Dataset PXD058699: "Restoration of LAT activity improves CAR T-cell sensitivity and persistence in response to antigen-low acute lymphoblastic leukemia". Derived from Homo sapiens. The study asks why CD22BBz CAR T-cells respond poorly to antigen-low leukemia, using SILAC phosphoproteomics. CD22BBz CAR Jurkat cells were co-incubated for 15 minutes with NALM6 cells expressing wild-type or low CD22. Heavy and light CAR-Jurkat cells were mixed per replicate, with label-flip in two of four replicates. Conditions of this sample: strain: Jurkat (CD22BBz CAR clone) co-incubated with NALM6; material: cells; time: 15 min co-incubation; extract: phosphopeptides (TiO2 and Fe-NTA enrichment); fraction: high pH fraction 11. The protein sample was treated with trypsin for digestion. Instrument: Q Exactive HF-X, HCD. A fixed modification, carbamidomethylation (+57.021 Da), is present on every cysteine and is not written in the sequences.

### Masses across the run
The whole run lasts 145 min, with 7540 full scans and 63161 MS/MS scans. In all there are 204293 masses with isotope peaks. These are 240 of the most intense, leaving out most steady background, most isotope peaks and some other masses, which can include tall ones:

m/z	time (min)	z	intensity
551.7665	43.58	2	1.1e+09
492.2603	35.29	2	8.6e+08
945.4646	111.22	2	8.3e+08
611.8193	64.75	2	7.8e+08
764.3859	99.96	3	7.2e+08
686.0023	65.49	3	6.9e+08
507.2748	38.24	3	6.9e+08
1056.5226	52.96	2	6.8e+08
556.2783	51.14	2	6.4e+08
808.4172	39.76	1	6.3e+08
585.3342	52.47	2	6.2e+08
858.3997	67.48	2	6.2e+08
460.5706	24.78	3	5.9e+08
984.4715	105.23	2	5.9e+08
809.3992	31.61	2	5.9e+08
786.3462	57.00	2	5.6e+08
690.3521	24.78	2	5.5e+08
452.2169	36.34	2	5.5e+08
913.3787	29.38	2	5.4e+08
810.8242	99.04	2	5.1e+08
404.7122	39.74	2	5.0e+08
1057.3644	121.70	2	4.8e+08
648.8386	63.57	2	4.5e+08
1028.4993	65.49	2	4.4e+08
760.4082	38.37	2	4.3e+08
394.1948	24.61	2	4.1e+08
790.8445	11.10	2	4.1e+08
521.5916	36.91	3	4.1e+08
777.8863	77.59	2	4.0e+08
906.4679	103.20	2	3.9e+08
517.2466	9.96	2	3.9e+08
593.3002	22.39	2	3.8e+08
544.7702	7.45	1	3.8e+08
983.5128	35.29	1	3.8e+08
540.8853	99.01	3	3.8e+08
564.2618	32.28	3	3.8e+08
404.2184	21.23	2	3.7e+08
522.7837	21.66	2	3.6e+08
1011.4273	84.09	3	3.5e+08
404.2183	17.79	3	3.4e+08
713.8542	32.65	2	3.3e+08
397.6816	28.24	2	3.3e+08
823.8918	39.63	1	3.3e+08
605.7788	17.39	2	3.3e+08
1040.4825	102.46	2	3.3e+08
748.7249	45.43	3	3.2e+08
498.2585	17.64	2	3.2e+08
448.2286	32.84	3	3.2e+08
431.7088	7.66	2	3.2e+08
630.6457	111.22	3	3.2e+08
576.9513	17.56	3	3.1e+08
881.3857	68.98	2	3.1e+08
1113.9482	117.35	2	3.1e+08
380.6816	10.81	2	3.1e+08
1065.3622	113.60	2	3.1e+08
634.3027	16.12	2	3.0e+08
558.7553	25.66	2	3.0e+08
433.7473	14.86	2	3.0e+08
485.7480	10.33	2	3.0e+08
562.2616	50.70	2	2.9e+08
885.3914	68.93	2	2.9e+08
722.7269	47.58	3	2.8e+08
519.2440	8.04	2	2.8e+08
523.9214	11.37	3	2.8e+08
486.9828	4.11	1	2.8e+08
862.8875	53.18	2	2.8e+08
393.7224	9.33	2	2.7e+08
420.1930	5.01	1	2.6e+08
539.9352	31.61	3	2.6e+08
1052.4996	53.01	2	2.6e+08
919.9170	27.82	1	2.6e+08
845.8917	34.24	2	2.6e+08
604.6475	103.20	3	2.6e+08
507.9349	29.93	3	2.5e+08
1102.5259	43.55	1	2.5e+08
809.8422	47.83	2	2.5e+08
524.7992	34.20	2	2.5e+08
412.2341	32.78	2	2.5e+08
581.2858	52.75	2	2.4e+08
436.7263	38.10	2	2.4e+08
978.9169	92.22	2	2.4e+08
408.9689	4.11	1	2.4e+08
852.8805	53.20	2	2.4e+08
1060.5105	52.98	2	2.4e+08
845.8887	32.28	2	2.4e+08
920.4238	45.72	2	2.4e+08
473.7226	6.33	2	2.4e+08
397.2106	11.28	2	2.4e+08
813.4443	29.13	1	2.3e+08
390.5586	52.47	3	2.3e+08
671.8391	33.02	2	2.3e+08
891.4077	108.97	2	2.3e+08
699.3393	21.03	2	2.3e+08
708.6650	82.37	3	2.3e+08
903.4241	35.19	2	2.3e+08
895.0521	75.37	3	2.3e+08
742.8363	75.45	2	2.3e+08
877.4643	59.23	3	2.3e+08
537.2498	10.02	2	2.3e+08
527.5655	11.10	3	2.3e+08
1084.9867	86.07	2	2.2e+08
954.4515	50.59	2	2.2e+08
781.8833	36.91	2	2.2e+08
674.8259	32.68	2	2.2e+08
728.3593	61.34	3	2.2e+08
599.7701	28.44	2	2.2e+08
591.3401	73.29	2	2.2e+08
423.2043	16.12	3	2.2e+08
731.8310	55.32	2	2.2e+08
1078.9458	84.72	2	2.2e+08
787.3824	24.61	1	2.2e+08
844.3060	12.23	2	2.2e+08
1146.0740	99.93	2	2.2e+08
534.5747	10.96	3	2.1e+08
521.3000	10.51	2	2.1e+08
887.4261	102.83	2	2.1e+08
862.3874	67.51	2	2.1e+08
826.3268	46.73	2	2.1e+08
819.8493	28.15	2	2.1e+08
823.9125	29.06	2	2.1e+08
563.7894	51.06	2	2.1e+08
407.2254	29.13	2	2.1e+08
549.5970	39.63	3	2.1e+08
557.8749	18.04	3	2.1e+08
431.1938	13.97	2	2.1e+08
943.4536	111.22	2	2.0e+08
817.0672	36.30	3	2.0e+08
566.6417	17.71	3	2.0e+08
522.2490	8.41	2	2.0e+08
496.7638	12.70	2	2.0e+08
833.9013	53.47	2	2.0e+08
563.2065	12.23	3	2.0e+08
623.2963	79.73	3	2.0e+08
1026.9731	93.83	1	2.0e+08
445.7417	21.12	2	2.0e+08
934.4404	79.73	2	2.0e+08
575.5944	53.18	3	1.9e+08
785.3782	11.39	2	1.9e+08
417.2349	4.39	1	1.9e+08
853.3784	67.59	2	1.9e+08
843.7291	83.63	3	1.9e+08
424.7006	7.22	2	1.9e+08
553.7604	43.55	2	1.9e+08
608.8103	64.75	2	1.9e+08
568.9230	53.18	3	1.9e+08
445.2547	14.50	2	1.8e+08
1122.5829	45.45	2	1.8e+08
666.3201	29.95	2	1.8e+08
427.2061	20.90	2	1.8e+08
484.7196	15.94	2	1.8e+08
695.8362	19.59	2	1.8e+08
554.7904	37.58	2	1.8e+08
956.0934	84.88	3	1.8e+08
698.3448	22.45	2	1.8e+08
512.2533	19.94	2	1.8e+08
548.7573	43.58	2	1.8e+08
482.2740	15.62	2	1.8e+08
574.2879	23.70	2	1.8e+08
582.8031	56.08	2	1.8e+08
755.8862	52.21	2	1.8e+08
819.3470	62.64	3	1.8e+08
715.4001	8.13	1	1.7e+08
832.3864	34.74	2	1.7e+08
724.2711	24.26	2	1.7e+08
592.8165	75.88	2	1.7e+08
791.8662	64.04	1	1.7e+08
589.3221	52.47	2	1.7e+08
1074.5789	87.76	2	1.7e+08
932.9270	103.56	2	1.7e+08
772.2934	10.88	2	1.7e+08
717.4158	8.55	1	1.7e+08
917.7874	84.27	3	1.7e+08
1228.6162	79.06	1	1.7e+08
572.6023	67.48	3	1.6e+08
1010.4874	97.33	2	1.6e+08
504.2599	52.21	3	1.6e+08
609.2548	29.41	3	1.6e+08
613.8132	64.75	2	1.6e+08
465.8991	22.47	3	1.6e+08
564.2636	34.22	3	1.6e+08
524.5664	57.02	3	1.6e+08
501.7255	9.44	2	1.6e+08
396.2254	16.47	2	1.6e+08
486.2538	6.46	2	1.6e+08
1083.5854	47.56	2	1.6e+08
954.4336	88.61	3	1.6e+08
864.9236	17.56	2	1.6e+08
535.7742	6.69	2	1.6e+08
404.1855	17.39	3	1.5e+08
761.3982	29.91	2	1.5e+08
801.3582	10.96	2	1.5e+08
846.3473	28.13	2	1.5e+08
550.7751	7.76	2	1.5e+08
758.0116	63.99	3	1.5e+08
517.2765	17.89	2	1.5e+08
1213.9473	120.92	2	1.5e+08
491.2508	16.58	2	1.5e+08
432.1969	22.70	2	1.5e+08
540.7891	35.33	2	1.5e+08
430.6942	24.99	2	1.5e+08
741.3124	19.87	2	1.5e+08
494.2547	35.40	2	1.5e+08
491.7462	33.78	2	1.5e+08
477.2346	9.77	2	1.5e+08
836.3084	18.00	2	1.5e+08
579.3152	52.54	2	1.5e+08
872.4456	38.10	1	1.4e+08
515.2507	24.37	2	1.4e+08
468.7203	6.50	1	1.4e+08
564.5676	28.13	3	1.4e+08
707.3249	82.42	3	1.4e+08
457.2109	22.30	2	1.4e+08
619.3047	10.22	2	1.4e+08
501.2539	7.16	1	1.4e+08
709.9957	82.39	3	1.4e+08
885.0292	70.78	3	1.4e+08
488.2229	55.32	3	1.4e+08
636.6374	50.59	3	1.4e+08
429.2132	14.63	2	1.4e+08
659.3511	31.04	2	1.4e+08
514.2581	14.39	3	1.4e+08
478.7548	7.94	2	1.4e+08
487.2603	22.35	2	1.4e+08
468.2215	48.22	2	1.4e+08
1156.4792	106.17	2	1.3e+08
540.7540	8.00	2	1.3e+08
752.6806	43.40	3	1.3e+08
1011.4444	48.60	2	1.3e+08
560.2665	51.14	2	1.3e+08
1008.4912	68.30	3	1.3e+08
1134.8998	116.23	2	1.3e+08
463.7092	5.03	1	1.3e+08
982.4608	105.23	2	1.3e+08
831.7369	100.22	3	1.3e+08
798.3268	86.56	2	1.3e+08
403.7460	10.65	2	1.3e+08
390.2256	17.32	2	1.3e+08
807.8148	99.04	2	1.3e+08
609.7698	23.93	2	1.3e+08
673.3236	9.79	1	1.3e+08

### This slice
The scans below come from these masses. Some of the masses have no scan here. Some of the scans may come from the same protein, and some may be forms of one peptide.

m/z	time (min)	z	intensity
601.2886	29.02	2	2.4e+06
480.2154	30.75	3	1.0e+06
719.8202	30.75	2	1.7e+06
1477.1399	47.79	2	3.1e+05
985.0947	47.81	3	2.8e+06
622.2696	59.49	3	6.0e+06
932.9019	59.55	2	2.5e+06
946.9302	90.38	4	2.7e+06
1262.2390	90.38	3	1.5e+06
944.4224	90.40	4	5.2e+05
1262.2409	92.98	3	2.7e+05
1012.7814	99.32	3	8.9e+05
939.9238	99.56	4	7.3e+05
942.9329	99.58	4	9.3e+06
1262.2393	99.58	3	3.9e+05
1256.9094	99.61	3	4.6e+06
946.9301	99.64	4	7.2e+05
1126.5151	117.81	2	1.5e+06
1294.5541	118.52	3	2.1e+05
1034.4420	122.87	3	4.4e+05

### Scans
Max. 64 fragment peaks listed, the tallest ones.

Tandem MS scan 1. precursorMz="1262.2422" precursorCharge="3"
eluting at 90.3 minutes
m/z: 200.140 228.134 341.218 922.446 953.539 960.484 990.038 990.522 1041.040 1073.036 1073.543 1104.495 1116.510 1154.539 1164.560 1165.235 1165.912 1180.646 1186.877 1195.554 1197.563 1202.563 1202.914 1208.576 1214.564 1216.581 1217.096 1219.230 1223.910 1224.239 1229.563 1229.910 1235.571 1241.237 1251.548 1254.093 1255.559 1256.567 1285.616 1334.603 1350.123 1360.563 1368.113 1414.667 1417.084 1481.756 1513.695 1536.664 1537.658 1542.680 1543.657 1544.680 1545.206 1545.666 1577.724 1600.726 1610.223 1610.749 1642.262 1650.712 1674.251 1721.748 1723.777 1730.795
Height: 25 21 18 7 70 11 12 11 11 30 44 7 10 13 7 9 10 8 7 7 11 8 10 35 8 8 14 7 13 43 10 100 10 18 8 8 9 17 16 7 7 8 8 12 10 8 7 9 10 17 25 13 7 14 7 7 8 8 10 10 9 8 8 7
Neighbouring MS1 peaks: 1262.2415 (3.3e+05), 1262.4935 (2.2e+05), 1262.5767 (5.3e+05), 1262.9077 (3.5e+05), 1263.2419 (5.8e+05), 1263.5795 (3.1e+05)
Likeliest peptide: NLLEENFEEHSMS(ph)PER(+6)EM(ox)GNENIPSTVSTISR(+6)
Posterior probability: 65%
Not ruled out: NLLEENFEEHS(ph)MSPER(+6)EM(ox)GNENIPSTVSTISR(+6) (25%)
Protein: Breast cancer type 1 susceptibility protein (BRCA1, P38398)
Fragment ions, taking the likeliest candidate: 953.539: y9 | 1073.036: y19 2+ | 228.134: b2 | 341.218: b3 | 1255.559: b10 | 1041.040: y19-CH4SO 2+ | 1216.581: y22-H3PO4 2+ | 200.140: a2 | 1256.567: prec-NH3 3+ | 1073.543: y19 2+ isotope

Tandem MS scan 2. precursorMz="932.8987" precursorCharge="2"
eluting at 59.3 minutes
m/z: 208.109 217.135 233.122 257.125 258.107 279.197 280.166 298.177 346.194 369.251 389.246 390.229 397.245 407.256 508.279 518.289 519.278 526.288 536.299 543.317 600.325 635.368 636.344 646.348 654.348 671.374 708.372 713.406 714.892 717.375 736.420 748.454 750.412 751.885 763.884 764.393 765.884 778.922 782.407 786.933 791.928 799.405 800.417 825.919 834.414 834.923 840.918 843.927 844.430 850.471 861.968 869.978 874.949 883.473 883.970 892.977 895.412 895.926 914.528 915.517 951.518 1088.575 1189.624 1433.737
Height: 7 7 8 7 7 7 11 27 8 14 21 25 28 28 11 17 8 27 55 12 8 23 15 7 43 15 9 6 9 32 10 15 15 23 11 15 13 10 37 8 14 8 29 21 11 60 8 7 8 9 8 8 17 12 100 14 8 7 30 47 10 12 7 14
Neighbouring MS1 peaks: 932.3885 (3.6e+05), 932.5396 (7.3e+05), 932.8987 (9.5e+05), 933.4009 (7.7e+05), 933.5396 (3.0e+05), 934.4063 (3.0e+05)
Likeliest peptide: S(ph)PS(ph)PFTHTHLAQGYR(+6)
Posterior probability: 90%
Protein: Breast cancer type 1 susceptibility protein (BRCA1, P38398)
Fragment ions: 600.325: y5 | 713.406: y6 | 850.471: y7 | 951.518: y8 | 1088.575: y9 | 1189.624: y10 | 1433.737: y12 | 717.375: y12 2+ | 708.372: y12-H2O 2+ | 751.885: y13-H3PO4 2+ | 800.417: y14-H3PO4 2+

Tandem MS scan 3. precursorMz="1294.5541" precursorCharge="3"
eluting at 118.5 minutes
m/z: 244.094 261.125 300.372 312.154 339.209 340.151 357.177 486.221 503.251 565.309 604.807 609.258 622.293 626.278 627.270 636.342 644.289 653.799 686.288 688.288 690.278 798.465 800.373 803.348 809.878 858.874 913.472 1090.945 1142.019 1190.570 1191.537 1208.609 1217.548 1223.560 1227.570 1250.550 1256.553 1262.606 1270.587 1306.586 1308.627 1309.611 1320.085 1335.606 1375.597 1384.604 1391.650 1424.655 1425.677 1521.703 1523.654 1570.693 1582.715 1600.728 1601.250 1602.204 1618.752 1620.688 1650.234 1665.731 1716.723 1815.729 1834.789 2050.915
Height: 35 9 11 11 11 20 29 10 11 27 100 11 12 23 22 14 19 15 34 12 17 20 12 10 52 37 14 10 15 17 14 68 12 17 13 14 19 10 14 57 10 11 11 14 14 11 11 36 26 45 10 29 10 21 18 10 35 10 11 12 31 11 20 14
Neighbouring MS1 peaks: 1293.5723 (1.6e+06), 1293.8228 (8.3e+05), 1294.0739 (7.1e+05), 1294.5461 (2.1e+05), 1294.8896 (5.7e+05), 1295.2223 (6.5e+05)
Likeliest peptide: QDLEGTPYLESGISLFSDDPES(ph)DPS(ph)EDR(+6)APESAR(+6)
Posterior probability: 90%
Protein: Breast cancer type 1 susceptibility protein (BRCA1, P38398)
Fragment ions: 339.209: y3 | 565.309: y5 | 636.342: y6 | 798.465: y7 | 1306.586: y11 | 653.799: y11 2+ | 244.094: b2 | 357.177: b3 | 486.221: b4 | 644.289: b6 | 1815.729: b32 2+ | 1208.609: y11-H3PO4 | 604.807: y11-H3PO4 2+ | 1716.723: y15-H3PO4 | 858.874: y15-H3PO4 2+ | 1090.945: y19-H3PO4 2+ | 1570.693: y28-H3PO4 2+ | 340.151: b3-NH3 | 626.278: b6-H2O | 627.270: b6-NH3 | 2050.915: b19-NH3 | 261.125: PY internal | 503.251: PYLE internal

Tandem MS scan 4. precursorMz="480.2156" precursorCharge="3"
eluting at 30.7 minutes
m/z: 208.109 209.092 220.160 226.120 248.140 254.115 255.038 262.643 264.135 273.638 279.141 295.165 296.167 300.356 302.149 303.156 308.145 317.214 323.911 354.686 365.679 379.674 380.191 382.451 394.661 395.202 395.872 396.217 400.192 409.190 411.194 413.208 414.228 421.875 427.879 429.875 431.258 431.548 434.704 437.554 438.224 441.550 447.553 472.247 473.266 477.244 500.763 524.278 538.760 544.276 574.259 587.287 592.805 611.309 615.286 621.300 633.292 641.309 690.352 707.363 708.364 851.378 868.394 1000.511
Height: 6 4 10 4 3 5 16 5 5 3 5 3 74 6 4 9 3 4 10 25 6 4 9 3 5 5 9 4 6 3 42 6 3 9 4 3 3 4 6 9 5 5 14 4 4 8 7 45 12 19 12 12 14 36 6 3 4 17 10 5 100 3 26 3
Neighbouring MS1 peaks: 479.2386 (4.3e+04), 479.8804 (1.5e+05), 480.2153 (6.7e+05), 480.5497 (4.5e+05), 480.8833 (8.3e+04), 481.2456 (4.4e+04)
Likeliest peptide: SS(ph)PSK(+4)CPSLDDR(+6)
Posterior probability: 75%
Not ruled out: S(ph)SPSK(+4)CPSLDDR(+6) (25%)
Protein: Breast cancer type 1 susceptibility protein (BRCA1, P38398)
Fragment ions, taking the likeliest candidate: 296.167: y2 | 411.194: y3 | 524.278: y4 | 262.643: y4 2+ | 611.309: y5 | 708.364: y6 | 354.686: y6 2+ | 868.394: y7 | 434.704: y7 2+ | 1000.511: y8 | 500.763: y8 2+ | 544.276: y9 2+ | 592.805: y10 2+ | 255.038: b2 | 279.141: y2-NH3 | 690.352: y6-H2O | 851.378: y7-NH3 | 254.115: b3-H3PO4 | 473.266: b5-H3PO4 | 633.292: b6-H3PO4 | 365.679: b7-H3PO4 2+ | 409.190: b8-H3PO4 2+ | 447.553: prec-H3PO4 3+ | 220.160: SK(+4) internal | 317.214: PSK(+4) internal | 380.191: SK(+4)C internal | 477.244: PSK(+4)C internal

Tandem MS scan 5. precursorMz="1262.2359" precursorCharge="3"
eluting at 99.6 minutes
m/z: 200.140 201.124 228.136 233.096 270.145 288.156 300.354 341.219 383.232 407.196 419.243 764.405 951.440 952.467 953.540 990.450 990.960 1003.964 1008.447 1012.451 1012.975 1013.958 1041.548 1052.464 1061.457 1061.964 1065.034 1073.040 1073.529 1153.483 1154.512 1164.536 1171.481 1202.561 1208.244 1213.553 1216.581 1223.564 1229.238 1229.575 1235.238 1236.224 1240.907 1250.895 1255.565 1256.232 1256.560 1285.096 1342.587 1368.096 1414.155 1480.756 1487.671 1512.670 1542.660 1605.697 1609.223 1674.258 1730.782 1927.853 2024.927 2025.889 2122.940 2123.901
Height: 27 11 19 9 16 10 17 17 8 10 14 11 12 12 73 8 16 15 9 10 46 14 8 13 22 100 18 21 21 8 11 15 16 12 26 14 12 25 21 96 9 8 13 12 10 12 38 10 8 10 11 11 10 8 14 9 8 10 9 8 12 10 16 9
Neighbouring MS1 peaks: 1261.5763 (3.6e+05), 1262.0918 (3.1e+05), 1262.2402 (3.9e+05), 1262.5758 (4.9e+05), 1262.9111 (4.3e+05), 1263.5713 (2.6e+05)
Likeliest peptide: NLLEENFEEHSMS(ph)PER(+6)EM(ox)GNENIPSTVSTISR(+6)
Posterior probability: 80%
Not ruled out: NLLEENFEEHSM(ox)S(ph)PER(+6)EMGNENIPSTVSTISR(+6) (5%)
Protein: Breast cancer type 1 susceptibility protein (BRCA1, P38398)
Fragment ions, taking the likeliest candidate: 953.540: y9 | 1073.040: y19 2+ | 228.136: b2 | 341.219: b3 | 1255.565: b10 | 1342.587: b11 | 1213.553: y21-NH3 2+ | 1216.581: y22-H3PO4 2+ | 1414.155: y25-H3PO4 2+ | 1609.223: y28-H3PO4 2+ | 1542.660: b13-H3PO4 | 200.140: a2 | 1229.575: prec-H3PO4 3+ | 1240.907: prec-CH4SO 3+ | 1256.232: prec-H2O 3+ | 1256.560: prec-NH3 3+ | 270.145: STV-H2O internal | 288.156: STV internal

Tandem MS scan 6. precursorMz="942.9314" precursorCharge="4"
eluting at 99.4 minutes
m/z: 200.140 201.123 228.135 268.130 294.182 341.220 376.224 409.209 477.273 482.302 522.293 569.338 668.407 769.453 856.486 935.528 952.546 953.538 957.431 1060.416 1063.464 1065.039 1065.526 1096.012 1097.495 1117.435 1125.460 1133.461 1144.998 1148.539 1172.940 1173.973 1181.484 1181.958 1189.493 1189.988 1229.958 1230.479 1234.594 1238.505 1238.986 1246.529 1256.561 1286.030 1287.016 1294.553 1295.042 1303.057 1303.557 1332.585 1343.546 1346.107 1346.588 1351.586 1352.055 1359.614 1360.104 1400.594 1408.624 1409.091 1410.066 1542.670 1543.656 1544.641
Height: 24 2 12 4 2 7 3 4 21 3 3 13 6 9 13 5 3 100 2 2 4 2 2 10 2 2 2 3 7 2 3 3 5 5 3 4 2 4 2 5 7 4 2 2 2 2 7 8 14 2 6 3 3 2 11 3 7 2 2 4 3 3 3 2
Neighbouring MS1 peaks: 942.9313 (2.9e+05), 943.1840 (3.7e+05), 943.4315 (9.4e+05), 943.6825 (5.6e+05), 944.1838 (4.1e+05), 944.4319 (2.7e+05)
Likeliest peptide: NLLEENFEEHSMS(ph)PER(+6)EMGNENIPSTVSTISR(+6)
Posterior probability: 85%
Not ruled out: another sequence or form (15%)
Protein: Breast cancer type 1 susceptibility protein (BRCA1, P38398)
Fragment ions: 482.302: y4 | 569.338: y5 | 668.407: y6 | 769.453: y7 | 856.486: y8 | 953.538: y9 | 477.273: y9 2+ | 1065.039: y19 2+ | 1148.539: y20 2+ | 228.135: b2 | 341.220: b3 | 1352.055: b22 2+ | 376.224: y7-H2O 2+ | 935.528: y9-H2O | 1542.670: b13-H3PO4 | 1286.030: b21-H2O 2+ | 1303.057: b22-H3PO4 2+ | 1343.546: b22-NH3 2+ | 1359.614: b23-H3PO4 2+ | 200.140: a2 | 201.123: TV internal | 1303.557: b22-H3PO4 2+ isotope | 1360.104: b23-H3PO4 2+ isotope

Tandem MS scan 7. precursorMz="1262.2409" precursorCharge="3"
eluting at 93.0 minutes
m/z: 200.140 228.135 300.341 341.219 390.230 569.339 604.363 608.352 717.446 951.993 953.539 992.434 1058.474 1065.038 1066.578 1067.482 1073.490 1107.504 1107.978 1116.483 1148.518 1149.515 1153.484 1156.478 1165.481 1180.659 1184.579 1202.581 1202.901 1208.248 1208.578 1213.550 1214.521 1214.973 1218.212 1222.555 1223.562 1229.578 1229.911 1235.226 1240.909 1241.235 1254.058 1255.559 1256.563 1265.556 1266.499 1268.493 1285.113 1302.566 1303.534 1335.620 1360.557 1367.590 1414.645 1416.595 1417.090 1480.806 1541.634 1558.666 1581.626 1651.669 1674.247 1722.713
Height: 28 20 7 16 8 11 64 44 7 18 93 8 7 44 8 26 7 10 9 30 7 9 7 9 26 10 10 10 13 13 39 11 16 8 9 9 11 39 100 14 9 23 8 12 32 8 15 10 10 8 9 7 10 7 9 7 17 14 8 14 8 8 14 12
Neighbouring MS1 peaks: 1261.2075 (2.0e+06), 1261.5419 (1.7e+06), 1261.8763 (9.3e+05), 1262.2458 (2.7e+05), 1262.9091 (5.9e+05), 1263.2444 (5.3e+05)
Relative to scan 6, the neutral mass is about 16.00 Da heavier. Shared peaks include that scan's b2, b3, y5, y9, y19 2+ and y20 2+.
Likeliest peptide: NLLEENFEEHSM(ox)S(ph)PER(+6)EMGNENIPSTVSTISR(+6)
Posterior probability: 70%
Not ruled out: NLLEENFEEHS(ph)M(ox)SPER(+6)EMGNENIPSTVSTISR(+6) (15%)
Protein: Breast cancer type 1 susceptibility protein (BRCA1, P38398)
Fragment ions, taking the likeliest candidate: 569.339: y5 | 953.539: y9 | 1180.659: y11 | 951.993: y17 2+ | 1065.038: y19 2+ | 1148.518: y20 2+ | 1265.556: y22 2+ | 1722.713: y29 2+ | 228.135: b2 | 341.219: b3 | 1255.559: b10 | 1416.595: b23 2+ | 1213.550: y21-NH3 2+ | 1285.113: y23-H3PO4 2+ | 1558.666: b13-H3PO4 | 1367.590: b23-H3PO4 2+ | 200.140: a2 | 1229.578: prec-H3PO4 3+ | 1240.909: prec-CH4SO 3+ | 1256.563: prec-NH3 3+ | 1229.911: prec-H3PO4 3+ isotope | 1241.235: prec-CH4SO 3+ isotope | 1417.090: b23 2+ isotope

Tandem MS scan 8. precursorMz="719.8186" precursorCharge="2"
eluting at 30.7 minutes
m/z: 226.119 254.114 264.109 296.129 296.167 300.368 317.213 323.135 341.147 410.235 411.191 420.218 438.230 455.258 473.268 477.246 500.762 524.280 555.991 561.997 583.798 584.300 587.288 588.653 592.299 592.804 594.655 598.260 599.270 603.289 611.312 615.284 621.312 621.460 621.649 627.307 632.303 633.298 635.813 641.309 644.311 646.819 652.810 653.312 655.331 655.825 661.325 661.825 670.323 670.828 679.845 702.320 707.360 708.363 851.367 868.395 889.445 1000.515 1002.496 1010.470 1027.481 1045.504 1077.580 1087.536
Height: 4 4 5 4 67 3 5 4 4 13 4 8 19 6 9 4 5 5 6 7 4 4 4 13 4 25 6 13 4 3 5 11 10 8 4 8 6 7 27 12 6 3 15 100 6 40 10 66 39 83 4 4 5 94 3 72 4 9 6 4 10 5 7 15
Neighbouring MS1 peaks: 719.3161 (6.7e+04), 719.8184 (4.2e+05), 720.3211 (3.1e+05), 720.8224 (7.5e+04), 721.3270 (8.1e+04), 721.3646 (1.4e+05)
Likeliest peptide: SS(ph)PSK(+4)CPSLDDR(+6)
Posterior probability: 75%
Not ruled out: S(ph)SPSK(+4)CPSLDDR(+6) (25%)
Protein: Breast cancer type 1 susceptibility protein (BRCA1, P38398)
Fragment ions, taking the likeliest candidate: 296.167: y2 | 411.191: y3 | 524.280: y4 | 611.312: y5 | 708.363: y6 | 868.395: y7 | 1000.515: y8 | 500.762: y8 2+ | 592.804: y10 2+ | 851.367: y7-NH3 | 583.798: y10-H2O 2+ | 254.114: b3-H3PO4 | 341.147: b4-H3PO4 | 473.268: b5-H3PO4 | 633.298: b6-H3PO4 | 1045.504: b10-H3PO4 | 670.828: prec-H3PO4 2+ | 317.213: PSK(+4) internal | 477.246: PSK(+4)C internal | 661.325: PSK(+4)CPS internal | 584.300: y10-H2O 2+ isotope

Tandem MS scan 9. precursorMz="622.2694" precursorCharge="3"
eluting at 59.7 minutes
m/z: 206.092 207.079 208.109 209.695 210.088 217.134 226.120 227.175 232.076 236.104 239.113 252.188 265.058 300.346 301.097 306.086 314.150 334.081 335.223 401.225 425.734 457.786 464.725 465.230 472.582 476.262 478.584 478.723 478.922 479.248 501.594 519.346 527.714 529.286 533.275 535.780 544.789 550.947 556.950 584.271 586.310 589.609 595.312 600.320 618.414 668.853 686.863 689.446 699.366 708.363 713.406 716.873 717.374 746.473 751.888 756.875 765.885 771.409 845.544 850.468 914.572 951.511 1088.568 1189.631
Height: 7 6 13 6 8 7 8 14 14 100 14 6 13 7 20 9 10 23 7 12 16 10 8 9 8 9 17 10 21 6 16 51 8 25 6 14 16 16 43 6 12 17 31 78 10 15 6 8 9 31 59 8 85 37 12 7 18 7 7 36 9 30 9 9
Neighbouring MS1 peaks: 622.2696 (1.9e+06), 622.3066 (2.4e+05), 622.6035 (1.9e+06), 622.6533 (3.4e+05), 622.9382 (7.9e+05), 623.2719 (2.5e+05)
The same neutral mass as scan 2, in a different charge state and at about the same time. The peaks in common include scan 2's y5, y6, y7, y8, y9, y10 and y12 2+.
Likeliest peptide: S(ph)PS(ph)PFTHTHLAQGYR(+6)
Posterior probability: 99%
Protein: Breast cancer type 1 susceptibility protein (BRCA1, P38398)
Fragment ions: 401.225: y3 | 529.286: y4 | 600.320: y5 | 713.406: y6 | 850.468: y7 | 425.734: y7 2+ | 951.511: y8 | 476.262: y8 2+ | 1088.568: y9 | 544.789: y9 2+ | 1189.631: y10 | 595.312: y10 2+ | 668.853: y11 2+ | 717.374: y12 2+ | 478.584: y12 3+ | 265.058: b2 | 535.780: y9-H2O 2+ | 586.310: y10-H2O 2+ | 708.363: y12-H2O 2+ | 751.888: y13-H3PO4 2+ | 334.081: b3-H3PO4 | 527.714: b9-H3PO4 2+ | 589.609: prec-H3PO4 3+ | 239.113: TH internal | 478.922: y12 3+ isotope

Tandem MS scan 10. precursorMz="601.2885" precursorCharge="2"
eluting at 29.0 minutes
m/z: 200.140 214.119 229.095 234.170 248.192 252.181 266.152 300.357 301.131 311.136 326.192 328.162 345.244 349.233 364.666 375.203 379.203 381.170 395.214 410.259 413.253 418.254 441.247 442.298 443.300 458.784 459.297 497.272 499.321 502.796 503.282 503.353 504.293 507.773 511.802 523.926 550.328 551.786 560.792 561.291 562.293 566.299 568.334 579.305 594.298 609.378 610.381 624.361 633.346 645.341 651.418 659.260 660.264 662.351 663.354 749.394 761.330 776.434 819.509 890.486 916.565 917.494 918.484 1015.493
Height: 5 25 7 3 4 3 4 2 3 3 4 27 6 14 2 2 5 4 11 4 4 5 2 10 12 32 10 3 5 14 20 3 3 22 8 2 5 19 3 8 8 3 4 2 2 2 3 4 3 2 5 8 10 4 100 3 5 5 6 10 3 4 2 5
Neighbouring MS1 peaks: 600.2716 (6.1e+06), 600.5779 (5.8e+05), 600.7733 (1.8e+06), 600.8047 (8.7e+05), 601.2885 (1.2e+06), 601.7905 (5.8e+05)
Likeliest peptide: VNNIPS(ph)QSTR(+6)
Posterior probability: 75%
Not ruled out: VNNIPSQS(ph)TR(+6) (15%); VNNIPSQST(ph)R(+6) (5%)
Protein: Breast cancer type 1 susceptibility protein (BRCA1, P38398)
Fragment ions, taking the likeliest candidate: 761.330: y6 | 381.170: y6 2+ | 214.119: b2 | 328.162: b3 | 441.247: b4 | 566.299: y5-H3PO4 | 663.354: y6-H3PO4 | 776.434: y7-H3PO4 | 890.486: y8-H3PO4 | 311.136: b3-NH3 | 413.253: a4

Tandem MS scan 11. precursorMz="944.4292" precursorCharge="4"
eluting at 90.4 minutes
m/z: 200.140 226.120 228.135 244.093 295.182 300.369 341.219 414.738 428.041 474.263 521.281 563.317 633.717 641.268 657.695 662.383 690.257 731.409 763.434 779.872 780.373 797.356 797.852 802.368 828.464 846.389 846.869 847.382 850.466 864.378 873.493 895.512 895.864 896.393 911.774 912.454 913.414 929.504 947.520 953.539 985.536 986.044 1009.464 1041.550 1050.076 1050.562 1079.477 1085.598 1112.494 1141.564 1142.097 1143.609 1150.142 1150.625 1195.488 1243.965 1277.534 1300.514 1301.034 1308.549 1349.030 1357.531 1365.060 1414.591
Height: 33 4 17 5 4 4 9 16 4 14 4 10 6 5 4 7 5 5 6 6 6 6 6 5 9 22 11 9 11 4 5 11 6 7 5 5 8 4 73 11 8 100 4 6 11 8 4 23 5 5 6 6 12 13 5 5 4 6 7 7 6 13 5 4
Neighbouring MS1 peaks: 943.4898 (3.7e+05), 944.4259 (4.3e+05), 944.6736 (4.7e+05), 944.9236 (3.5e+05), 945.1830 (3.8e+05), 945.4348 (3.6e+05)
Likeliest peptide: NLLEEN(deam)FEEHS(ph)M(ox)SPEREMGNENIPSTVSTISR selected as M+1
Posterior probability: 25%
Not ruled out: NLLEENFEEHS(ph)M(ox)SPEREMGN(deam)ENIPSTVSTISR selected as M+1 (25%); NLLEENFEEHSM(ox)S(ph)PEREMGNENIPSTVSTISR selected as M+2 (15%); NLLEENFEEHS(ph)M(ox)SPEREMGNEN(deam)IPSTVSTISR selected as M+1 (10%); another sequence or form (25%)
Protein: Breast cancer type 1 susceptibility protein (BRCA1, P38398), if the peptide is right
Fragment ions, taking the likeliest candidate: 563.317: y5 | 662.383: y6 | 763.434: y7 | 850.466: y8 | 947.520: y9 | 474.263: y9 2+ | 228.135: b2 | 341.219: b3 | 1300.514: b21 2+ | 1357.531: b22 2+ | 929.504: y9-H2O | 1308.549: b22-H3PO4 2+ | 200.140: a2

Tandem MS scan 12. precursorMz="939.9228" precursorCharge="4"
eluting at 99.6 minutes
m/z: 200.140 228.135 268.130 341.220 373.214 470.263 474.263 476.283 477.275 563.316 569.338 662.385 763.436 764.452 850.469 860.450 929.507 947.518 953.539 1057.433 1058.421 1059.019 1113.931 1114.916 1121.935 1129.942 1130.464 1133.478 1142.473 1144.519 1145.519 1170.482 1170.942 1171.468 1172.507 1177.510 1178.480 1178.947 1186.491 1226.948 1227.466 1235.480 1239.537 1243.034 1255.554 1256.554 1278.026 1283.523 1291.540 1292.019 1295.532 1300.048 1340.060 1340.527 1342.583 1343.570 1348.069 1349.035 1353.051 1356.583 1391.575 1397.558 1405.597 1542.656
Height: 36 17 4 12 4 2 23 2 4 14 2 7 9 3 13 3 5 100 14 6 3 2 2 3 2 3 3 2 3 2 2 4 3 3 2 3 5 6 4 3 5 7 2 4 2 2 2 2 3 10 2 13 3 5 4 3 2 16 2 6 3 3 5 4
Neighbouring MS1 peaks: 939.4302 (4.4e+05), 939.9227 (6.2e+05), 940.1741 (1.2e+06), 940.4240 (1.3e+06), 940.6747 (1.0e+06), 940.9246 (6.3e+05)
Compared with scan 6, this peptide measures about 12.03 Da lighter. The peaks in common include that scan's b2 and b3. Moved by the same mass, divided by the ion's charge: scan 6's y19 2+ to 1059.019.
Likeliest peptide: NLLEENFEEHSMS(ph)PEREMGNENIPSTVSTISR
Posterior probability: 85%
Not ruled out: NLLEENFEEHS(ph)MSPEREMGNENIPSTVSTISR (15%)
Protein: Breast cancer type 1 susceptibility protein (BRCA1, P38398)
Fragment ions, taking the likeliest candidate: 476.283: y4 | 563.316: y5 | 662.385: y6 | 763.436: y7 | 850.469: y8 | 947.518: y9 | 474.263: y9 2+ | 1059.019: y19 2+ | 228.135: b2 | 341.220: b3 | 470.263: b4 | 1255.554: b10 | 1342.583: b11 | 1170.482: b19 2+ | 1292.019: b21 2+ | 1349.035: b22 2+ | 373.214: y7-H2O 2+ | 929.507: y9-H2O | 1542.656: b13-H3PO4 | 1243.034: b21-H3PO4 2+ | 1300.048: b22-H3PO4 2+ | 1340.527: b22-NH3 2+ | 1356.583: b23-H3PO4 2+ | 200.140: a2 | 1256.554: b10 isotope

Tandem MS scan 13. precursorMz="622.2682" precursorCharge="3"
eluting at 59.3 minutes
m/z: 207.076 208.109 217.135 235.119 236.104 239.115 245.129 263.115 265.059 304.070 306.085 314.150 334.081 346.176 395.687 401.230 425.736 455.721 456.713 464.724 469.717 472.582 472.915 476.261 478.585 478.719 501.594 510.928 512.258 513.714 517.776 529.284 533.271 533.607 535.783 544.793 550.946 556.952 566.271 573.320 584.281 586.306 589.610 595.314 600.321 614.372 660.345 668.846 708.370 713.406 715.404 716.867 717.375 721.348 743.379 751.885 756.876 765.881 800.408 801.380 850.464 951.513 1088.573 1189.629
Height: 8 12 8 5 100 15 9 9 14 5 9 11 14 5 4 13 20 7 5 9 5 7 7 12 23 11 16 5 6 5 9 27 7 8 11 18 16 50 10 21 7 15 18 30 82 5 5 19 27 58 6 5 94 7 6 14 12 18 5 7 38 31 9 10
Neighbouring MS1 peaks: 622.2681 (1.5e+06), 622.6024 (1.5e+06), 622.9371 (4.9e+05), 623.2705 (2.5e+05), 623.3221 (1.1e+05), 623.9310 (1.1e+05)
The same neutral mass as scan 2, in a different charge state and at about the same time. Recurring here: scan 2's y5, y6, y7, y8, y9, y10 and y12 2+.
Likeliest peptide: S(ph)PS(ph)PFTHTHLAQGYR(+6)
Posterior probability: 99%
Protein: Breast cancer type 1 susceptibility protein (BRCA1, P38398)
Fragment ions: 529.284: y4 | 600.321: y5 | 713.406: y6 | 850.464: y7 | 425.736: y7 2+ | 951.513: y8 | 476.261: y8 2+ | 1088.573: y9 | 544.793: y9 2+ | 1189.629: y10 | 595.314: y10 2+ | 668.846: y11 2+ | 717.375: y12 2+ | 478.585: y12 3+ | 265.059: b2 | 512.258: y4-NH3 | 535.783: y9-H2O 2+ | 586.306: y10-H2O 2+ | 708.370: y12-H2O 2+ | 751.885: y13-H3PO4 2+ | 800.408: y14-H3PO4 2+ | 334.081: b3-H3PO4 | 589.610: prec-H3PO4 3+ | 217.135: PF-CO internal | 239.115: TH internal | 245.129: PF internal | 346.176: PFT internal | 584.281: PFTHT internal | 721.348: PFTHTH internal

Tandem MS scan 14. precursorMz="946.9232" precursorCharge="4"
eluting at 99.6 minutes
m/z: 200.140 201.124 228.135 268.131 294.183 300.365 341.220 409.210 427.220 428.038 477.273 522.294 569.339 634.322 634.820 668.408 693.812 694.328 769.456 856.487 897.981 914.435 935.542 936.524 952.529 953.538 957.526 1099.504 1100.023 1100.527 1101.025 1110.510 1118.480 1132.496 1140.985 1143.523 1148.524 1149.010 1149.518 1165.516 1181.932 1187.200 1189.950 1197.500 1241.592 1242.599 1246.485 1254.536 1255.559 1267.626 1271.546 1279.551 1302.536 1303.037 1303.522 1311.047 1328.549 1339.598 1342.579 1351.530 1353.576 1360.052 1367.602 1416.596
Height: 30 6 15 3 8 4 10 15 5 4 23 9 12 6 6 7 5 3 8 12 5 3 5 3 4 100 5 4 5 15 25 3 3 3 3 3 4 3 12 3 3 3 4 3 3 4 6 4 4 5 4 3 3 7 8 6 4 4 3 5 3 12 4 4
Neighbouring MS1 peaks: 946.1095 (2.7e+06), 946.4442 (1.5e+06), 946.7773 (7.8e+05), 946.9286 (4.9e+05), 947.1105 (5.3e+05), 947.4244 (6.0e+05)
Relative to scan 6, this peptide measures about 15.97 Da heavier. Shared peaks include that scan's b3, y5, y6, y7, y8, y9, y9 2+ and y20 2+. Moved by the same mass, divided by the ion's charge: that scan's b22 2+ to 1360.052.
Likeliest peptide: NLLEENFEEHSM(ox)S(ph)PER(+6)EMGNENIPSTVSTISR(+6)
Posterior probability: 55%
Not ruled out: NLLEENFEEHSMS(ph)PER(+6)EM(ox)GNENIPSTVSTISR(+6) (25%); another sequence or form (20%)
Protein: Breast cancer type 1 susceptibility protein (BRCA1, P38398)
Fragment ions, taking the likeliest candidate: 569.339: y5 | 668.408: y6 | 769.456: y7 | 856.487: y8 | 953.538: y9 | 477.273: y9 2+ | 1148.524: y20 2+ | 228.135: b2 | 341.220: b3 | 1255.559: b10 | 1342.579: b11 | 1303.037: b21 2+ | 1360.052: b22 2+ | 1416.596: b23 2+ | 935.542: y9-H2O | 936.524: y9-NH3 | 1132.496: b19-H3PO4 2+ | 1311.047: b22-H3PO4 2+ | 1351.530: b22-NH3 2+ | 1367.602: b23-H3PO4 2+ | 200.140: a2 | 201.124: TV internal

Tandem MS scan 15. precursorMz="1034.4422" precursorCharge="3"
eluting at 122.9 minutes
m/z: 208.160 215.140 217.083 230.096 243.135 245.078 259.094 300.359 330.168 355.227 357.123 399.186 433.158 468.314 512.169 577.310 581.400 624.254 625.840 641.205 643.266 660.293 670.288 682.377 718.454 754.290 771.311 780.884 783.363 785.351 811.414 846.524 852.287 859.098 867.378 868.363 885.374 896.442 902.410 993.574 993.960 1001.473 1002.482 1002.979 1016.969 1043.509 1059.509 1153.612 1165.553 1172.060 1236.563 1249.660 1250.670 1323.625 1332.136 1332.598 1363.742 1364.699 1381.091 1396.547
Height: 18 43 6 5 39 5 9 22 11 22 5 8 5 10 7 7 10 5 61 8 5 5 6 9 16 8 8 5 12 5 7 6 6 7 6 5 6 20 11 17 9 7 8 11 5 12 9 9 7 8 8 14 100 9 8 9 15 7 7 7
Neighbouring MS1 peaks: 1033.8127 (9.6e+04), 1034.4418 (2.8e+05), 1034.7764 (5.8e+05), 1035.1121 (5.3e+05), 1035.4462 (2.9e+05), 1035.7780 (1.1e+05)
Likeliest peptide: LESSEENLS(ph)S(ph)EDEELPCFQHLLFGK(+4)
Posterior probability: 65%
Not ruled out: LESS(ph)EENLSS(ph)EDEELPCFQHLLFGK(+4) (20%); LESS(ph)EENLS(ph)SEDEELPCFQHLLFGK(+4) (15%)
Protein: Breast cancer type 1 susceptibility protein (BRCA1, P38398)
Fragment ions, taking the likeliest candidate: 208.160: y2 | 355.227: y3 | 468.314: y4 | 581.400: y5 | 718.454: y6 | 846.524: y7 | 993.574: y8 | 1153.612: y9 | 577.310: y9 2+ | 1250.670: y10 | 625.840: y10 2+ | 1363.742: y11 | 682.377: y11 2+ | 811.414: y13 2+ | 1016.969: y16 2+ | 243.135: b2 | 330.168: b3 | 902.410: b8 | 1381.091: y23-H3PO4 2+ | 399.186: b4-H2O | 771.311: b7-H2O | 885.374: b8-NH3 | 215.140: a2 | 217.083: ES internal | 245.078: ED internal | 259.094: EE internal | 433.158: ESSE internal | 783.363: PCFQHL internal

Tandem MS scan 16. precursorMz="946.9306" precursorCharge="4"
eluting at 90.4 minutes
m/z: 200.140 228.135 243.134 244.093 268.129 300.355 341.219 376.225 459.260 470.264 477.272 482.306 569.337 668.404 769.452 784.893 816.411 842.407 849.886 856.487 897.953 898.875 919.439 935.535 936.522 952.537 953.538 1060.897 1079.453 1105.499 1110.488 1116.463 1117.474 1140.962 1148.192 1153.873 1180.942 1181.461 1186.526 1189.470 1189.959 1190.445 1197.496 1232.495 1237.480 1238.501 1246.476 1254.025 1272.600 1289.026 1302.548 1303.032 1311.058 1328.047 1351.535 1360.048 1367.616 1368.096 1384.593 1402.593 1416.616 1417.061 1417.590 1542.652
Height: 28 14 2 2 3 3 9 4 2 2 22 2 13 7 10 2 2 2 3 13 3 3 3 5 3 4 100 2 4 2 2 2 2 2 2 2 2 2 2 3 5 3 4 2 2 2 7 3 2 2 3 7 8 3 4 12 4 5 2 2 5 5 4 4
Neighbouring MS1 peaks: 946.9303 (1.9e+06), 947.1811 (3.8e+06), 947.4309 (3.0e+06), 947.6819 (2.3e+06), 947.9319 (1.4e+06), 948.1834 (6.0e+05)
Relative to scan 6, the neutral mass is about 16.00 Da heavier. Recurring here: that scan's b3, y4, y5, y6, y7, y8, y9 and y9 2+. Moved by the same mass, divided by the ion's charge: scan 6's b22 2+ to 1360.048.
Likeliest peptide: NLLEENFEEHSMS(ph)PER(+6)EM(ox)GNENIPSTVSTISR(+6)
Posterior probability: 65%
Not ruled out: NLLEENFEEHS(ph)MSPER(+6)EM(ox)GNENIPSTVSTISR(+6) (20%); NLLEENFEEHSM(ox)S(ph)PER(+6)EMGNENIPSTVSTISR(+6) (5%)
Protein: Breast cancer type 1 susceptibility protein (BRCA1, P38398)
Fragment ions, taking the likeliest candidate: 482.306: y4 | 569.337: y5 | 668.404: y6 | 769.452: y7 | 856.487: y8 | 953.538: y9 | 477.272: y9 2+ | 1186.526: y30 3+ | 228.135: b2 | 341.219: b3 | 470.264: b4 | 1079.453: b17 2+ | 1238.501: b20 2+ | 1303.032: b21 2+ | 1360.048: b22 2+ | 376.225: y7-H2O 2+ | 935.535: y9-H2O | 842.407: b7-H2O | 1542.652: b13-H3PO4 | 1254.025: b21-H3PO4 2+ | 1311.058: b22-H3PO4 2+ | 1351.535: b22-NH3 2+ | 200.140: a2 | 243.134: LE internal | 244.093: EN internal

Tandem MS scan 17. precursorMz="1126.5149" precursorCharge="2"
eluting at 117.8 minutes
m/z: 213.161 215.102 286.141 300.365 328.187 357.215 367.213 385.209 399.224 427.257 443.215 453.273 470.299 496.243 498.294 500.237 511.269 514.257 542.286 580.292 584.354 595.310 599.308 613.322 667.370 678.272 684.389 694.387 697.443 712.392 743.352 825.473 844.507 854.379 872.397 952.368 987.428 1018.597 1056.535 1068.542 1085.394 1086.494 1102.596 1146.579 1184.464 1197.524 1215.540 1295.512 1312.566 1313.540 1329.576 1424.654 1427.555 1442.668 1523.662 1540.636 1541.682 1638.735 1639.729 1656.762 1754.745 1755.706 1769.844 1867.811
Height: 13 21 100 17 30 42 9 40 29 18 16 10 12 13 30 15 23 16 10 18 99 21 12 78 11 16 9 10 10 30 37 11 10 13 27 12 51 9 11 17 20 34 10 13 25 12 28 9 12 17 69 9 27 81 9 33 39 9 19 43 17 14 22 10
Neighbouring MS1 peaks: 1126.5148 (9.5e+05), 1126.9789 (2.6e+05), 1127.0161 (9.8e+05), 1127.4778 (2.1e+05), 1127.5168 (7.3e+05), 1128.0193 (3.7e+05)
Likeliest peptide: VADVLDVLNEVDEYS(ph)GSSEK(+4)
Posterior probability: 95%
Protein: Breast cancer type 1 susceptibility protein (BRCA1, P38398)
Fragment ions: 367.213: y3 | 511.269: y5 | 678.272: y6 | 1085.394: y9 | 1184.464: y10 | 1427.555: y12 | 1540.636: y13 | 1639.729: y14 | 1754.745: y15 | 1867.811: y16 | 286.141: b3 | 385.209: b4 | 498.294: b5 | 613.322: b6 | 712.392: b7 | 825.473: b8 | 1068.542: b10 | 580.292: y6-H3PO4 | 743.352: y7-H3PO4 | 872.397: y8-H3PO4 | 952.368: y8-H2O | 987.428: y9-H3PO4 | 1086.494: y10-H3PO4 | 1215.540: y11-H3PO4 | 1295.512: y11-H2O | 1329.576: y12-H3PO4 | 1442.668: y13-H3PO4 | 1656.762: y15-H3PO4 | 1769.844: y16-H3PO4 | 595.310: b6-H2O | 694.387: b7-H2O | 357.215: a4 | 470.299: a5 | 213.161: VL internal | 215.102: DV internal | 328.187: DVL internal | 399.224: ADVL internal | 427.257: VLDV internal | 443.215: DVLD internal

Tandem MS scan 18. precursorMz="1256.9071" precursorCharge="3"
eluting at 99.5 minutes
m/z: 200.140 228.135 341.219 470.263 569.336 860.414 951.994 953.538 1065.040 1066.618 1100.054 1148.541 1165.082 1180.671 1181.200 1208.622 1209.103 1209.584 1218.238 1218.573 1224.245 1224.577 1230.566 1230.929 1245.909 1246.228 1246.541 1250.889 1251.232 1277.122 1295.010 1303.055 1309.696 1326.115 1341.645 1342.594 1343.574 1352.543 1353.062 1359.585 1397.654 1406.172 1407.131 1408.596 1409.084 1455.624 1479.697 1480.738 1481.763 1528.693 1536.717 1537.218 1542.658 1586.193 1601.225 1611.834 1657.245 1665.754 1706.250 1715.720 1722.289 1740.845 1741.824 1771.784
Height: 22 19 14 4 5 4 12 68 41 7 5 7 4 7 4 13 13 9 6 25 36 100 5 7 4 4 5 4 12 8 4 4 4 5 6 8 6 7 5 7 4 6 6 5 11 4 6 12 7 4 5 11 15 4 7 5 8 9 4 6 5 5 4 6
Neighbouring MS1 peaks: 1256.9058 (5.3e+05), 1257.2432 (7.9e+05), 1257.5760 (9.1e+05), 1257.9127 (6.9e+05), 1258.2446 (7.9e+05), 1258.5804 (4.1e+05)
Same neutral mass as scan 6, in a different charge state and at about the same time. Shared peaks include that scan's b2, b3, y5, y9, y19 2+ and y20 2+.
Likeliest peptide: NLLEENFEEHSMS(ph)PER(+6)EMGNENIPSTVSTISR(+6)
Posterior probability: 99%
Protein: Breast cancer type 1 susceptibility protein (BRCA1, P38398)
Fragment ions: 569.336: y5 | 953.538: y9 | 1066.618: y10 | 1180.671: y11 | 1309.696: y12 | 1611.834: y15 | 1740.845: y16 | 951.994: y17 2+ | 1065.040: y19 2+ | 1148.541: y20 2+ | 1326.115: y23 2+ | 1528.693: y26 2+ | 1181.200: y30 3+ | 228.135: b2 | 341.219: b3 | 470.263: b4 | 860.414: b7 | 1342.594: b11 | 1295.010: b21 2+ | 1408.596: b23 2+ | 1165.082: y21-H3PO4 2+ | 1277.122: y23-H3PO4 2+ | 1341.645: y24-H3PO4 2+ | 1406.172: y25-H3PO4 2+ | 1479.697: y26-H3PO4 2+ | 1536.717: y27-H3PO4 2+ | 1601.225: y28-H3PO4 2+ | 1665.754: y29-H3PO4 2+ | 1706.250: y29-NH3 2+ | 1722.289: y30-H3PO4 2+ | 1455.624: b12-H2O | 1542.658: b13-H3PO4 | 1303.055: b22-H3PO4 2+ | 1359.585: b23-H3PO4 2+ | 200.140: a2 | 1224.245: prec-H3PO4 3+ | 1250.889: prec-H2O 3+ | 1251.232: prec-NH3 3+ | 1224.577: prec-H3PO4 3+ isotope | 1537.218: y27-H3PO4 2+ isotope

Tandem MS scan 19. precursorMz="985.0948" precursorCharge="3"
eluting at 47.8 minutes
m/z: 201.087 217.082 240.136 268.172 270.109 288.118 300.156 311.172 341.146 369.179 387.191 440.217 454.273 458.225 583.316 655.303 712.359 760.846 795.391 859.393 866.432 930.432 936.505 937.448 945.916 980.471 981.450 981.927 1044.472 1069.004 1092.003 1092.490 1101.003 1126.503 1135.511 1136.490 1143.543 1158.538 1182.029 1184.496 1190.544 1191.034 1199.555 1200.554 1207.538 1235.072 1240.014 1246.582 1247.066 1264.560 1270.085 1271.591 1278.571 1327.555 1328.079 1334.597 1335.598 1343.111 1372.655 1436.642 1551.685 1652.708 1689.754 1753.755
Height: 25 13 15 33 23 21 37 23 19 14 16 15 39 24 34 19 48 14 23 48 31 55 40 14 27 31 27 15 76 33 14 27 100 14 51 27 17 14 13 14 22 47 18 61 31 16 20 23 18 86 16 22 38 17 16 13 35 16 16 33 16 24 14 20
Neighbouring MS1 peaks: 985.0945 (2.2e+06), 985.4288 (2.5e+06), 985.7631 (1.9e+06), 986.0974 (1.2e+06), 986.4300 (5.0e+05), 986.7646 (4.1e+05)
Likeliest peptide: VAESAQS(ph)PAAAHTTDTAGYNAM(ox)EESVSR(+6)
Posterior probability: 99%
Protein: Breast cancer type 1 susceptibility protein (BRCA1, P38398)
Fragment ions: 268.172: y2 | 454.273: y4 | 583.316: y5 | 712.359: y6 | 859.393: y7 | 930.432: y8 | 1044.472: y9 | 1207.538: y10 | 1264.560: y11 | 1335.598: y12 | 1436.642: y13 | 1551.685: y14 | 1652.708: y15 | 1753.755: y16 | 945.916: y17 2+ | 1101.003: y21 2+ | 1184.496: y22 2+ | 1327.555: y25 2+ | 300.156: b3 | 387.191: b4 | 458.225: b5 | 795.391: y7-CH4SO | 866.432: y8-CH4SO | 980.471: y9-CH4SO | 1143.543: y10-CH4SO | 1200.554: y11-CH4SO | 1271.591: y12-CH4SO | 1372.655: y13-CH4SO | 1069.004: y21-CH4SO 2+ | 1092.003: y21-H2O 2+ | 1092.490: y21-NH3 2+ | 1135.511: y22-H3PO4 2+ | 1240.014: y23-NH3 2+ | 1278.571: y25-H3PO4 2+ | 369.179: b4-H2O | 440.217: b5-H2O | 655.303: b7-H3PO4 | 760.846: b16-H3PO4 2+ | 201.087: AE internal | 217.082: ES internal | 240.136: PAA internal | 270.109: AES-H2O internal | 288.118: AES internal | 311.172: PAAA internal

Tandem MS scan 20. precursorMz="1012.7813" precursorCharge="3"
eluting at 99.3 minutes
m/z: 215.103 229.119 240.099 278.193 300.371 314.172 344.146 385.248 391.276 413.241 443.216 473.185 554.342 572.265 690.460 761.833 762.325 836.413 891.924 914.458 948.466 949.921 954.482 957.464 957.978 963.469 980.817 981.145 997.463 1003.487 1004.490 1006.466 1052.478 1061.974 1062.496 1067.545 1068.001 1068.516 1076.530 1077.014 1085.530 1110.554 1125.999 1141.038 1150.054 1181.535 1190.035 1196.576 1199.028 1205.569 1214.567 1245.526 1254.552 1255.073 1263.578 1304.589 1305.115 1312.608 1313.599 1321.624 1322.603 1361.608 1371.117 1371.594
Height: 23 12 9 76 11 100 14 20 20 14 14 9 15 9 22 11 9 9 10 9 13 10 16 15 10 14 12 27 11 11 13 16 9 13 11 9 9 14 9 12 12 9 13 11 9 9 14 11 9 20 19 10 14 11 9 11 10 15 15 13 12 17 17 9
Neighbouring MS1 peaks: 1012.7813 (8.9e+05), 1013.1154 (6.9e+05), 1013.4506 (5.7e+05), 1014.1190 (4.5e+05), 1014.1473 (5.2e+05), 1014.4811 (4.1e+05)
Likeliest peptide: VVDVEEQQLEESGPHDLT(ph)ETS(ph)YLPR(+6)
Posterior probability: 20%
Not ruled out: VVDVEEQQLEESGPHDLTET(ph)S(ph)YLPR(+6) (20%); VVDVEEQQLEESGPHDLT(ph)ET(ph)SYLPR(+6) (15%); VVDVEEQQLEES(ph)GPHDLT(ph)ETSYLPR(+6) (10%); another sequence or form (35%)
Protein: Breast cancer type 1 susceptibility protein (BRCA1, P38398), if the peptide is right
Fragment ions, taking the likeliest candidate: 278.193: y2 | 391.276: y3 | 554.342: y4 | 1245.526: y9 | 314.172: b3 | 413.241: b4 | 949.921: y16-H3PO4 2+ | 1006.466: y17-H3PO4 2+ | 1199.028: y20-H3PO4 2+ | 1263.578: y21-H3PO4 2+ | 385.248: a4 | 344.146: DVE internal | 443.216: VDVE internal

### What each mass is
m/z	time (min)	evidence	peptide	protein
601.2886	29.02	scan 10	VNNIPS(ph)QSTR(+6) (site uncertain)	BRCA1
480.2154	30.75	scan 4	SS(ph)PSK(+4)CPSLDDR(+6) (site uncertain)	BRCA1
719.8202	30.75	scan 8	SS(ph)PSK(+4)CPSLDDR(+6) (site uncertain)	BRCA1
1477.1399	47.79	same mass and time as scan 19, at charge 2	VAESAQS(ph)PAAAHTTDTAGYNAM(ox)EESVSR(+6)	BRCA1
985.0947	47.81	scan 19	VAESAQS(ph)PAAAHTTDTAGYNAM(ox)EESVSR(+6)	BRCA1
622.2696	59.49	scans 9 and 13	S(ph)PS(ph)PFTHTHLAQGYR(+6)	BRCA1
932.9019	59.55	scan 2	S(ph)PS(ph)PFTHTHLAQGYR(+6)	BRCA1
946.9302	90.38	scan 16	NLLEENFEEHSMS(ph)PER(+6)EM(ox)GNENIPSTVSTISR(+6) (site uncertain)	BRCA1
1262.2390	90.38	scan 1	NLLEENFEEHSMS(ph)PER(+6)EM(ox)GNENIPSTVSTISR(+6) (site uncertain)	BRCA1
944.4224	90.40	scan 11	NLLEEN(deam)FEEHS(ph)M(ox)SPEREMGNENIPSTVSTISR selected as M+1 (only a guess)	BRCA1, if the peptide is right
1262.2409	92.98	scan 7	NLLEENFEEHSM(ox)S(ph)PER(+6)EMGNENIPSTVSTISR(+6) (site uncertain)	BRCA1
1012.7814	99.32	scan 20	VVDVEEQQLEESGPHDLT(ph)ETS(ph)YLPR(+6) (only a guess)	BRCA1, if the peptide is right
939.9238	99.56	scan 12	NLLEENFEEHSMS(ph)PEREMGNENIPSTVSTISR (site uncertain)	BRCA1
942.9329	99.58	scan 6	NLLEENFEEHSMS(ph)PER(+6)EMGNENIPSTVSTISR(+6)	BRCA1
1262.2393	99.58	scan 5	NLLEENFEEHSMS(ph)PER(+6)EM(ox)GNENIPSTVSTISR(+6) (site uncertain)	BRCA1
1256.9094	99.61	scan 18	NLLEENFEEHSMS(ph)PER(+6)EMGNENIPSTVSTISR(+6)	BRCA1
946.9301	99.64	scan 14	NLLEENFEEHSM(ox)S(ph)PER(+6)EMGNENIPSTVSTISR(+6) (site uncertain)	BRCA1
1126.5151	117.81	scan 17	VADVLDVLNEVDEYS(ph)GSSEK(+4)	BRCA1
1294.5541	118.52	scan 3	QDLEGTPYLESGISLFSDDPES(ph)DPS(ph)EDR(+6)APESAR(+6)	BRCA1
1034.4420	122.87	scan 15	LESSEENLS(ph)S(ph)EDEELPCFQHLLFGK(+4) (site uncertain)	BRCA1

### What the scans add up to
- Scans 1, 2, 3, 4, 5, 6, 7, 8, 9, 10, 12, 13, 14, 15, 16, 17, 18 and 19: 8 peptides of Breast cancer type 1 susceptibility protein (BRCA1, P38398). These scans cover residues 409-428, 997-1028, 1189-1203, 1209-1243, 1496-1507, 1556-1589 and 1607-1634 of its 1863 residues. Scans 11 and 20 may belong here too.